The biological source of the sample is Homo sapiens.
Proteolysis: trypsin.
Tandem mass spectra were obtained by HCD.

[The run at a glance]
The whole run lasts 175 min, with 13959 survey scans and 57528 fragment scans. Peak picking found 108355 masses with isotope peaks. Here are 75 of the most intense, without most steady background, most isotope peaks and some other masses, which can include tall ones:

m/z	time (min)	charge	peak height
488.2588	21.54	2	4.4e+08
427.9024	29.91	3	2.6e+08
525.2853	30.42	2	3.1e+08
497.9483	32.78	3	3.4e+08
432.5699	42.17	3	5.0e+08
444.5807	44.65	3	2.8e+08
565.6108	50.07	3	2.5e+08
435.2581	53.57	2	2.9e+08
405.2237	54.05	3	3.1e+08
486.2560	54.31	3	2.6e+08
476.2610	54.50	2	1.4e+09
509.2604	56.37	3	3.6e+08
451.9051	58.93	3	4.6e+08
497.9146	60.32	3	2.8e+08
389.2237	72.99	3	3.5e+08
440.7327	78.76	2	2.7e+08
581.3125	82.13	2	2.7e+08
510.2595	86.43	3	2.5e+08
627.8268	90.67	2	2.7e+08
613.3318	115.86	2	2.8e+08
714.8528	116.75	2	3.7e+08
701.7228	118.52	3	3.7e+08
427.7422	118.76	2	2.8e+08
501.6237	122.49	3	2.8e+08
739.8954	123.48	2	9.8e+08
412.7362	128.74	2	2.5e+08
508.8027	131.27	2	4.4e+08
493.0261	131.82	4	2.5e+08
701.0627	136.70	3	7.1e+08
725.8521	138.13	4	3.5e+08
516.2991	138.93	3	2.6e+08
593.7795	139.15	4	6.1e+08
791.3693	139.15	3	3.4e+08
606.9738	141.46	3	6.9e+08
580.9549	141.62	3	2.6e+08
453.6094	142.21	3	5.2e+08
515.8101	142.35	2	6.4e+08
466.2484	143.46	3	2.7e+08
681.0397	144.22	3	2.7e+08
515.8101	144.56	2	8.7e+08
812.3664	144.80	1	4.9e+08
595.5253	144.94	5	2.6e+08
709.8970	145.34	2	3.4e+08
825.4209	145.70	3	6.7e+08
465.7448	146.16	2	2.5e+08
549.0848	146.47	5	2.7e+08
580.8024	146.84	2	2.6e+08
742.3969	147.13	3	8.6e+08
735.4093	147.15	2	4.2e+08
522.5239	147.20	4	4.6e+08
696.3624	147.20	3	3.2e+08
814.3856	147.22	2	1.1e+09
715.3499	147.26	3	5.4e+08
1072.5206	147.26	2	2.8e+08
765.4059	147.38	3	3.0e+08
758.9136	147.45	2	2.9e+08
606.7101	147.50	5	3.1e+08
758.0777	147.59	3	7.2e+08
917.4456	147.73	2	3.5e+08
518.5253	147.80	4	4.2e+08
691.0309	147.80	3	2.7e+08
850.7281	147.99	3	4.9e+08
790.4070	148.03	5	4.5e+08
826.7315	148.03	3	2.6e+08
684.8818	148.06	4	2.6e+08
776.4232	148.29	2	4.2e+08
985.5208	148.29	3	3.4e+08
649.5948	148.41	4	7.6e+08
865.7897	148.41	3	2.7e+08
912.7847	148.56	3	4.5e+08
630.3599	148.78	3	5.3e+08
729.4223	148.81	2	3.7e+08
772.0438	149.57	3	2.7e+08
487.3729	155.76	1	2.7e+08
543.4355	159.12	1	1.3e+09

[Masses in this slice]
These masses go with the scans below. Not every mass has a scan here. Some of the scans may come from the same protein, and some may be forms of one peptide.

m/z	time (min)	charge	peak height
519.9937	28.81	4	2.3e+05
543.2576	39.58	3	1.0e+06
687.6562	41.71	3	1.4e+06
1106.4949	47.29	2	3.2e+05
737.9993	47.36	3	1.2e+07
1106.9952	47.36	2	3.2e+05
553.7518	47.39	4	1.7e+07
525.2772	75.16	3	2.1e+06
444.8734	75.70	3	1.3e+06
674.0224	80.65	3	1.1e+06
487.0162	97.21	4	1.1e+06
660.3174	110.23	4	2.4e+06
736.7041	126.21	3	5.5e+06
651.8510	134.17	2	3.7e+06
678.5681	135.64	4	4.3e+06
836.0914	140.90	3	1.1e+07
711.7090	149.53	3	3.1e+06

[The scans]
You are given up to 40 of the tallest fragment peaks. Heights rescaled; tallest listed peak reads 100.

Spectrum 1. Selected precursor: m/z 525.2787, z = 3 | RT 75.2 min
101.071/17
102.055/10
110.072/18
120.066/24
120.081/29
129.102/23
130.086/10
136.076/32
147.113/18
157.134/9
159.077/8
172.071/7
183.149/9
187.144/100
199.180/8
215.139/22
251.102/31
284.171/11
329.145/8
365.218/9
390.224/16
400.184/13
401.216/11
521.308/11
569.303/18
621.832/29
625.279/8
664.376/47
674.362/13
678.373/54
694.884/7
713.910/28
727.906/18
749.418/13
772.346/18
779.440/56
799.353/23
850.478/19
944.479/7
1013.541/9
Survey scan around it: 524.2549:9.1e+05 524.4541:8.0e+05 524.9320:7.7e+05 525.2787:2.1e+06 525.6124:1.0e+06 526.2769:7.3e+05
Assignment: TITGSTYAPIGEVHK
Estimated probability: 99%
What each peak is: imm(E) = 102.055 | imm(H) = 110.072 | y1-H2O = 129.102 | y1-NH3 = 130.086 | imm(Y) = 136.076 | y1 = 147.113 | int TG = 159.077 | a2 = 187.144 | b2 = 215.139 | y2 = 284.171 | y7++ = 390.224 | y5 = 569.303 | y6-H2O = 664.376 | y7 = 779.440 | y8 = 850.478 | y9 = 1013.541

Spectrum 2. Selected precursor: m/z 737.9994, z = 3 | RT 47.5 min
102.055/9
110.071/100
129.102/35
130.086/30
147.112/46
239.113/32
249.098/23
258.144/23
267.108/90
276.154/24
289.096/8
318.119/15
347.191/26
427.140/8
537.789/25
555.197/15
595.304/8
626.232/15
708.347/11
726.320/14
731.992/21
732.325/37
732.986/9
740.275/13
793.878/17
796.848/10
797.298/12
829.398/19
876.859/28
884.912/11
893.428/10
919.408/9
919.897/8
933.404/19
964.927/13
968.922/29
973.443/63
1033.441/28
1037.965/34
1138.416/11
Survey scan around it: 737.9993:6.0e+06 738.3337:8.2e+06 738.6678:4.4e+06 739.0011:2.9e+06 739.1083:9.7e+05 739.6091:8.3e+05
Assignment: HEC[Carbamidomethyl]QANGPEDLNRAC[Carbamidomethyl]IAEK
Estimated probability: 99%
What each peak is: imm(E) = 102.055 | imm(H) = 110.071 | y1-H2O = 129.102 | y1-NH3 = 130.086 | y1 = 147.112 | a2 = 239.113 | b2-H2O = 249.098 | y2-H2O = 258.144 | b2 = 267.108 | y2 = 276.154 | int C[Carbamidomethyl]Q = 289.096 | y3 = 347.191 | b3 = 427.140 | y9++ = 537.789 | b4 = 555.197 | y10++ = 595.304 | b5 = 626.232 | y12++ = 708.347 | precursor-H2O+++ = 731.992 | precursor-NH3+++ = 732.325 | b6 = 740.275 | y14++ = 793.878 | b14++ = 796.848 | b7 = 797.298 | y15++ = 829.398 | b15++ = 876.859 | y16-NH3++ = 884.912 | y16++ = 893.428 | b16++ = 933.404 | y17-NH3++ = 964.927 | b17++ = 968.922 | y17++ = 973.443 | b18++ = 1033.441 | y18++ = 1037.965 | b10 = 1138.416

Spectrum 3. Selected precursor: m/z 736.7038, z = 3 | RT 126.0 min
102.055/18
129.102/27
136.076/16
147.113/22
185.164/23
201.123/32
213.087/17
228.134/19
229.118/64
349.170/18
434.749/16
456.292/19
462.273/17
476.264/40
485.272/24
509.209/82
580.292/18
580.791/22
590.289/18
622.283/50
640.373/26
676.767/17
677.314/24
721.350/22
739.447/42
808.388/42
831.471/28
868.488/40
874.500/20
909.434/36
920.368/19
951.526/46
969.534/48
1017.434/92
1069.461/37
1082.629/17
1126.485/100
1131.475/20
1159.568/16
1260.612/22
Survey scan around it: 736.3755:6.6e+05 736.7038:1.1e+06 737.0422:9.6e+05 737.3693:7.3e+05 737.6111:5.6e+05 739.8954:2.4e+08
Assignment: VRSLPSVETLGC[Carbamidomethyl]TSVIC[Carbamidomethyl]SDK
Estimated probability: 99%
What each peak is: imm(E) = 102.055 | y1-H2O = 129.102 | y1 = 147.113 | int SL = 201.123 | int VE = 229.118 | y3 = 349.170 | b8++ = 434.749 | b4 = 456.292 | b9-H2O++ = 476.264 | b9++ = 485.272 | y4 = 509.209 | y5 = 622.283 | b6 = 640.373 | y6 = 721.350 | b7 = 739.447 | y7 = 808.388 | b8 = 868.488 | y8 = 909.434 | b9-H2O = 951.526 | b9 = 969.534 | y9 = 1069.461 | b10 = 1082.629 | y10 = 1126.485

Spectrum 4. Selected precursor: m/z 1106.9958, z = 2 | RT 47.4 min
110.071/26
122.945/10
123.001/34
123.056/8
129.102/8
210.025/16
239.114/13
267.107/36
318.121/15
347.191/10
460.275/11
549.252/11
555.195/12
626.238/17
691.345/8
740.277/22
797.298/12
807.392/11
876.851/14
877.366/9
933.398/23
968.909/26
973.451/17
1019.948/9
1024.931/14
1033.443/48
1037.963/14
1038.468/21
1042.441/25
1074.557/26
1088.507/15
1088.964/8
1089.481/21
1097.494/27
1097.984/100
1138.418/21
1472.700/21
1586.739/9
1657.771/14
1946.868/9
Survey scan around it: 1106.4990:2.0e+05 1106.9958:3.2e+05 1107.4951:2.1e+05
Assignment: HEC[Carbamidomethyl]QANGPEDLNRAC[Carbamidomethyl]IAEK as its M+1 isotope
Estimated probability: 99%
What each peak is: imm(H) = 110.071 | y1-H2O = 129.102 | a2 = 239.114 | b2 = 267.107 | y3 = 347.191 | y4 = 460.275 | b4 = 555.195 | b5 = 626.238 | y6 = 691.345 | b6 = 740.277 | b7 = 797.298 | b15++ = 876.851 | b16++ = 933.398 | b17++ = 968.909 | y17++ = 973.451 | b18-NH3++ = 1024.931 | b18++ = 1033.443 | y18++ = 1037.963 | y18++ 13C = 1038.468 | y9 = 1074.557 | precursor-H2O++ = 1097.494 | precursor-NH3++ = 1097.984 | b10 = 1138.418 | y13 = 1472.700 | y14 = 1586.739 | y15 = 1657.771

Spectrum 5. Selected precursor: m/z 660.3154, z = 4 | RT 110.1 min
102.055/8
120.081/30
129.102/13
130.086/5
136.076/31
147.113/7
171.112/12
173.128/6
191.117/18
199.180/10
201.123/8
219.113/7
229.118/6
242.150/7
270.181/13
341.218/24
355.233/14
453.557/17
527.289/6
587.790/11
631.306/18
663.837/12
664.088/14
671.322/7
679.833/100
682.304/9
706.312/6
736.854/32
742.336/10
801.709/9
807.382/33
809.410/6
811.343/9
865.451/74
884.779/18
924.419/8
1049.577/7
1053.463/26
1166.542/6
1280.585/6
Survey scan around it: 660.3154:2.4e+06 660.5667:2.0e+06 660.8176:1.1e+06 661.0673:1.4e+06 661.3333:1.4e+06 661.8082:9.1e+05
Assignment: AFTGREFDELNPSAQRDAC[Carbamidomethyl]LNAR
Estimated probability: 90%
What each peak is: imm(E) = 102.055 | imm(F) = 120.081 | a2 = 191.117 | b2 = 219.113 | y12+++ = 453.557 | y10++ = 587.790 | y11++ = 631.306 | y12-NH3++ = 671.322 | y12++ = 679.833 | y13++ = 736.854 | y21+++ = 807.382 | b8 = 924.419 | b9 = 1053.463 | b10 = 1166.542 | b11 = 1280.585

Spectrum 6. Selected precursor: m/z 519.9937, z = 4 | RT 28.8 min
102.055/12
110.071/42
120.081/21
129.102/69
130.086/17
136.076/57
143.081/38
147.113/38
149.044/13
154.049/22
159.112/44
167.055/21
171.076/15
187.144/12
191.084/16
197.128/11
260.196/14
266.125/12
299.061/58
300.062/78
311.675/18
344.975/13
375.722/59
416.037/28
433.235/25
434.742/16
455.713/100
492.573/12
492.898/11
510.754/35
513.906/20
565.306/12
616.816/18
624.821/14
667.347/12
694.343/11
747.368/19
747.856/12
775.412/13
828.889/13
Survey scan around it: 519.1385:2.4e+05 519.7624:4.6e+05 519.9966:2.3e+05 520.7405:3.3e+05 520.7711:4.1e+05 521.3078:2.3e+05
Assignment: SM[Oxidation]SVYC[Carbamidomethyl]TPNKPSRTSMSK
Estimated probability: 90%
What each peak is: y1-H2O = 129.102 | y1-NH3 = 130.086 | imm(Y) = 136.076 | y1 = 147.113 | b2-CH4SO = 171.076 | y11++ = 616.816 | y12++ = 667.347 | y13++ = 747.368 | y14++ = 828.889

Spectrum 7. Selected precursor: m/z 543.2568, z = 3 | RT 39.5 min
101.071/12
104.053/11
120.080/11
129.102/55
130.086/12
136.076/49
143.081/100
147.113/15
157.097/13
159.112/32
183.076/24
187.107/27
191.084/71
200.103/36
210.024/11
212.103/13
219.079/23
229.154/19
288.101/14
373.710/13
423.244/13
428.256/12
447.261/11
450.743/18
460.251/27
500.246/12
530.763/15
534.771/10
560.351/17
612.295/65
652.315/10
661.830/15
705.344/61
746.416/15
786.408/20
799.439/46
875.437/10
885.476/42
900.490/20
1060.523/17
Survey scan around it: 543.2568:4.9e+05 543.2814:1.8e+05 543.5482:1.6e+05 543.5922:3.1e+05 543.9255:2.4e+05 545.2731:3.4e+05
Assignment: SMSVYC[Carbamidomethyl]TPNKPSRT
Estimated probability: 99%
What each peak is: imm(M) = 104.053 | imm(Y) = 136.076 | int SV-CO = 159.112 | int SV = 187.107 | a2 = 191.084 | int PN = 212.103 | b2 = 219.079 | b3-H2O = 288.101 | y8++ = 450.743 | y4 = 460.251 | y9++ = 530.763 | y10++ = 612.295 | y11++ = 661.830 | y12++ = 705.344 | y7 = 799.439 | y8 = 900.490 | y9 = 1060.523

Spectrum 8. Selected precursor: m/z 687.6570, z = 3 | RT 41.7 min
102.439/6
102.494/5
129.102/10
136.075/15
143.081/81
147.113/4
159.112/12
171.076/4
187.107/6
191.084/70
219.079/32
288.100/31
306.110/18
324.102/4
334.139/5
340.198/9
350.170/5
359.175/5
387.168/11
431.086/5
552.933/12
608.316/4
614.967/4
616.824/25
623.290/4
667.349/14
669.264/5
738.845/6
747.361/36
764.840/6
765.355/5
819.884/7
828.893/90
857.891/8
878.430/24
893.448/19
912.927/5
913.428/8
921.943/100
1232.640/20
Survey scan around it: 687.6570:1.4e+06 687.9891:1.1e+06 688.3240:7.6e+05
Compared with scan 6, the neutral mass is about 16.00 Da lighter. The peaks in common include scan 6's y1, y11++, y12++, y13++ and y14++.
Assignment: SMSVYC[Carbamidomethyl]TPNKPSRTSMSK
Estimated probability: 90%
What each peak is: y1-H2O = 129.102 | imm(Y) = 136.075 | y1 = 147.113 | int SV-CO = 159.112 | int SV = 187.107 | a2 = 191.084 | b2 = 219.079 | b3-H2O = 288.100 | b3 = 306.110 | int YC[Carbamidomethyl] = 324.102 | int PNK = 340.198 | int SVY = 350.170 | b4-H2O = 387.168 | y11-NH3++ = 608.316 | y16+++ = 614.967 | y11++ = 616.824 | y12++ = 667.349 | y13-NH3++ = 738.845 | y13++ = 747.361 | y14-H2O++ = 819.884 | y14++ = 828.893 | y15++ = 878.430 | y8 = 893.448 | y16-NH3++ = 913.428 | y16++ = 921.943 | y11 = 1232.640

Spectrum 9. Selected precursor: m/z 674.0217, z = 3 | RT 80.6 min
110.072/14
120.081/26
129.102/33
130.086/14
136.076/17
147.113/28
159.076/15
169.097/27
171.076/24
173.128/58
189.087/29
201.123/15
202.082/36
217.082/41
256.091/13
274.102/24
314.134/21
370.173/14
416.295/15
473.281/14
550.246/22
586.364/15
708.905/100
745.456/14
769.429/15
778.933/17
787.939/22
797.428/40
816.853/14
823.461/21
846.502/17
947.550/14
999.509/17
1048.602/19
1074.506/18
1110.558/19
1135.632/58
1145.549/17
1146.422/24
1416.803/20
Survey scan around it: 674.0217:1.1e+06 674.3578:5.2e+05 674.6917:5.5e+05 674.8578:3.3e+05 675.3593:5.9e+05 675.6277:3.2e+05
Assignment: TDGTAGTPAISTTTTVEIRK
Estimated probability: 99%
What each peak is: y1-H2O = 129.102 | y1-NH3 = 130.086 | y1 = 147.113 | int GT = 159.076 | int PA = 169.097 | int IS-CO = 173.128 | a2 = 189.087 | int IS = 201.123 | b2 = 217.082 | b3-H2O = 256.091 | b3 = 274.102 | y3 = 416.295 | y13++ = 708.905 | y6 = 745.456 | y15-H2O++ = 778.933 | y15++ = 787.939 | y16++ = 823.461 | y7 = 846.502 | y8 = 947.550 | y9 = 1048.602 | y10 = 1135.632 | y13 = 1416.803

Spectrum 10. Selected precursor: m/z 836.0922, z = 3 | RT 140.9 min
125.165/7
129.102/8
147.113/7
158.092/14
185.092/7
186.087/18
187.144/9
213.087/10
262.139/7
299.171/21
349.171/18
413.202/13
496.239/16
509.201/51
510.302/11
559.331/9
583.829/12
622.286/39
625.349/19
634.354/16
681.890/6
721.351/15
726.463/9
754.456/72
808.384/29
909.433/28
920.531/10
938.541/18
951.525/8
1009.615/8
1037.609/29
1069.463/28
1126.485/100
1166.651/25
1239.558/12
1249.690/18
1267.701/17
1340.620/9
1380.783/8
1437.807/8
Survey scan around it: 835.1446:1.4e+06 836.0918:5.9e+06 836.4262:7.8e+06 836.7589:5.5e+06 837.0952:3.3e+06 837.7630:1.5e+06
Against scan 3, the neutral mass is about 298.17 Da heavier. The peaks in common include that scan's y3, y4, y5, y6, y7, y8, y9 and y10. Shifted by that mass, divided by the ion's charge: scan 3's b4 to 754.456 (b7 here), b6 to 938.541 (b9 here), b7 to 1037.609 (b10 here), b8 to 1166.651 (b11 here), b8++ to 583.829 (b11++ here).
Assignment: NAIVRSLPSVETLGC[Carbamidomethyl]TSVIC[Carbamidomethyl]SDK
Estimated probability: 99%
What each peak is: y1-H2O = 129.102 | y1 = 147.113 | a2 = 158.092 | int PS = 185.092 | b2 = 186.087 | y2 = 262.139 | b3 = 299.171 | y3 = 349.171 | int PSVE = 413.202 | y4 = 509.201 | b10-H2O++ = 510.302 | b11++ = 583.829 | y5 = 622.286 | b12-H2O++ = 625.349 | b12++ = 634.354 | b13-H2O++ = 681.890 | y6 = 721.351 | a7 = 726.463 | b7 = 754.456 | y7 = 808.384 | y8 = 909.433 | b9-H2O = 920.531 | b9 = 938.541 | a10 = 1009.615 | b10 = 1037.609 | y9 = 1069.463 | y10 = 1126.485 | b11 = 1166.651 | y11 = 1239.558 | b12-H2O = 1249.690 | b12 = 1267.701 | y12 = 1340.620 | b13 = 1380.783 | b14 = 1437.807

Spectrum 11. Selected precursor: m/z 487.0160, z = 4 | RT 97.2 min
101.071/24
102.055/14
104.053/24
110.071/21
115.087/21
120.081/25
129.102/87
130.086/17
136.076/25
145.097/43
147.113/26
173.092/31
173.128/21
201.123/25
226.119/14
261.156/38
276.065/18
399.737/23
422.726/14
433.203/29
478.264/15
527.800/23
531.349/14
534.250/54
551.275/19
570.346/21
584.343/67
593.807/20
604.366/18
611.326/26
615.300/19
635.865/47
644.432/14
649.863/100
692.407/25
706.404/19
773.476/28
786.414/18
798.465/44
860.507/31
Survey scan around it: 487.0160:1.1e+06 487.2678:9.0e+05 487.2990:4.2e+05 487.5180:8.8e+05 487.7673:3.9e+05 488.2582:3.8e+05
Assignment: LC[Carbamidomethyl]RQAGIRVIMITGDNK
Estimated probability: 99%
What each peak is: imm(Q) = 101.071 | imm(M) = 104.053 | y1-H2O = 129.102 | y1-NH3 = 130.086 | y1 = 147.113 | y2 = 261.156 | y4 = 433.203 | b8++ = 478.264 | b9++ = 527.800 | y5 = 534.250 | b10++ = 584.343 | y16+++ = 611.326 | b11++ = 649.863 | b12++ = 706.404

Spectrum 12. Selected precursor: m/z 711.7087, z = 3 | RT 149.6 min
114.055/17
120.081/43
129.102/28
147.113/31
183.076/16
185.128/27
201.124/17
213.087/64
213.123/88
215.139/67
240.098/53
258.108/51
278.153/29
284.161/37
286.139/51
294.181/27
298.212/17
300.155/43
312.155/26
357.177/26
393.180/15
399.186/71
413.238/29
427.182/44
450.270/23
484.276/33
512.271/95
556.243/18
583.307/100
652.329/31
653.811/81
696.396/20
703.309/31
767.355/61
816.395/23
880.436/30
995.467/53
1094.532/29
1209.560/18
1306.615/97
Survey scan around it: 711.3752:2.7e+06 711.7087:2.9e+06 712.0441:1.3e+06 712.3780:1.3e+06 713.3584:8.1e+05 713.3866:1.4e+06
Assignment: none found

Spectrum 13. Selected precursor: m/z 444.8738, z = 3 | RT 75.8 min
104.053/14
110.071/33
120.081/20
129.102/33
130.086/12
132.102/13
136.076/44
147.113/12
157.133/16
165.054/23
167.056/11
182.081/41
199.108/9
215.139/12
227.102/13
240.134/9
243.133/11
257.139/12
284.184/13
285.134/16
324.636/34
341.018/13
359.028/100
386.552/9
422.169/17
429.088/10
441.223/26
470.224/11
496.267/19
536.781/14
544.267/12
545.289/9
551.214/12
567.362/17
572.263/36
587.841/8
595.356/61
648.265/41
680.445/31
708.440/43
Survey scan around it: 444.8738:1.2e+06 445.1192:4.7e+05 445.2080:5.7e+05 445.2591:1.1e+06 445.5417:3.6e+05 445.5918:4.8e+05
Assignment: HFVGMLPEKDC[Carbamidomethyl]
Estimated probability: 99%
What each peak is: imm(M) = 104.053 | imm(H) = 110.071 | imm(F) = 120.081 | a2 = 257.139 | b2 = 285.134 | y5++ = 324.636 | y3 = 422.169 | b4 = 441.223 | int PEKD = 470.224 | a5 = 544.267 | y4 = 551.214 | b5 = 572.263 | y5 = 648.265

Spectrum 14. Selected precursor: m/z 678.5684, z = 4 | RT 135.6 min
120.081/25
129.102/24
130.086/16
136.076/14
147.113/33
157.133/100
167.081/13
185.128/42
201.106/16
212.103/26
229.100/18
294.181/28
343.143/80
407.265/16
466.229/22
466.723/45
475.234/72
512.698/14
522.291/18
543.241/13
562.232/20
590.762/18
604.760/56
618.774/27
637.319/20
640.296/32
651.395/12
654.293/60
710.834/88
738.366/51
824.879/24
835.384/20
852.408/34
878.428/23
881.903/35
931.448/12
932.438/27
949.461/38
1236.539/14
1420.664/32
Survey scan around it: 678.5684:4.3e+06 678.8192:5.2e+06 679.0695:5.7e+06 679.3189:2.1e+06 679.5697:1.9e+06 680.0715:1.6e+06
Assignment: ALENDPDC[Carbamidomethyl]RHVIPMNPNTDDLFK
Estimated probability: 99%
What each peak is: imm(F) = 120.081 | y1-H2O = 129.102 | y1-NH3 = 130.086 | y1 = 147.113 | a2 = 157.133 | b2 = 185.128 | int PM-CO = 201.106 | int NP = 212.103 | int PM = 229.100 | y2 = 294.181 | int PMN = 343.143 | y3 = 407.265 | y8-H2O++ = 466.229 | y8-NH3++ = 466.723 | y8++ = 475.234 | y4 = 522.291 | b5 = 543.241 | b10++ = 604.760 | y5 = 637.319 | b6 = 640.296 | b11++ = 654.293 | b12++ = 710.834 | y6 = 738.366 | b14++ = 824.879 | y7-NH3 = 835.384 | y7 = 852.408 | b15++ = 881.903 | y8-H2O = 931.448 | y8-NH3 = 932.438 | y8 = 949.461 | b12 = 1420.664

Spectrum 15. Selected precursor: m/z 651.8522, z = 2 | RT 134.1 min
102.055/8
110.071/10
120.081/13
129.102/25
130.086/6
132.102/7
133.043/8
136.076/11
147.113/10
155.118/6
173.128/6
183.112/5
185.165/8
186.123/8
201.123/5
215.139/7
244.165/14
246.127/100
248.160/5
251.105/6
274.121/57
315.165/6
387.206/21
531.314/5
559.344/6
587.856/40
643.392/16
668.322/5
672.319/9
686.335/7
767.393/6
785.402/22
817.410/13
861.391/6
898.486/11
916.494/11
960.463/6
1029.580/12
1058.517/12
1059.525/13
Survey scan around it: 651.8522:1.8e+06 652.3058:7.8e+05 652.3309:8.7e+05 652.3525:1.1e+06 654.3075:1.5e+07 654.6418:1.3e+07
Assignment: C[Carbamidomethyl]IIVEEGKEIL
Estimated probability: 99%
What each peak is: imm(E) = 102.055 | y1 = 132.102 | a1 = 133.043 | int GK = 186.123 | a2 = 246.127 | b2 = 274.121 | int EGK = 315.165 | b3 = 387.206 | y5 = 559.344 | y8-H2O = 898.486 | y8 = 916.494 | y9 = 1029.580 | b9 = 1058.517 | b9 13C = 1059.525

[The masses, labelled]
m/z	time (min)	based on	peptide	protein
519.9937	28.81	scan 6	SM[Oxidation]SVYC[Carbamidomethyl]TPNKPSRTSMSK	ATP2A2
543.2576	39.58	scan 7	SMSVYC[Carbamidomethyl]TPNKPSRT	ATP2A2
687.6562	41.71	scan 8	SMSVYC[Carbamidomethyl]TPNKPSRTSMSK	ATP2A2
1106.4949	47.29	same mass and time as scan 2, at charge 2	HEC[Carbamidomethyl]QANGPEDLNRAC[Carbamidomethyl]IAEK	DSTN
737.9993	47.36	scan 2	HEC[Carbamidomethyl]QANGPEDLNRAC[Carbamidomethyl]IAEK	DSTN
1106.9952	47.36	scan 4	HEC[Carbamidomethyl]QANGPEDLNRAC[Carbamidomethyl]IAEK as its M+1 isotope	DSTN
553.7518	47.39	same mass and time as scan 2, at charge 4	HEC[Carbamidomethyl]QANGPEDLNRAC[Carbamidomethyl]IAEK	DSTN
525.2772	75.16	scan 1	TITGSTYAPIGEVHK	ATP2A2
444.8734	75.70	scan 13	HFVGMLPEKDC[Carbamidomethyl]	DSTN
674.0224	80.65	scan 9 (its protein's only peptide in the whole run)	TDGTAGTPAISTTTTVEIRK	ZNF385D (rests on one peptide)
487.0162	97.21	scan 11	LC[Carbamidomethyl]RQAGIRVIMITGDNK	ATP2A2
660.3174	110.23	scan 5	AFTGREFDELNPSAQRDAC[Carbamidomethyl]LNAR	ATP2A2
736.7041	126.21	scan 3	VRSLPSVETLGC[Carbamidomethyl]TSVIC[Carbamidomethyl]SDK	ATP2A2 (or a close relative)
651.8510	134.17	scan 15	C[Carbamidomethyl]IIVEEGKEIL	DSTN
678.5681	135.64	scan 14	ALENDPDC[Carbamidomethyl]RHVIPMNPNTDDLFK	PLS3
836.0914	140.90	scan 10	NAIVRSLPSVETLGC[Carbamidomethyl]TSVIC[Carbamidomethyl]SDK	ATP2A2 (or a close relative)
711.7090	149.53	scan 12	unassigned	-

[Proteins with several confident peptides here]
- Scans 1, 3, 5, 6, 7, 8, 10 and 11: 7 peptides of Sarcoplasmic/endoplasmic reticulum calcium ATPase 2 (ATP2A2, P16615). These scans cover residues 330-352, 383-397, 493-510, 612-628 and 651-673 of its 1042 residues. 2 of the peptides could also come from a close relative.
- Scans 2, 4, 13 and 15: 3 peptides of Destrin (DSTN, P60981). These scans cover residues 46-56, 70-80 and 133-151 of its 165 residues.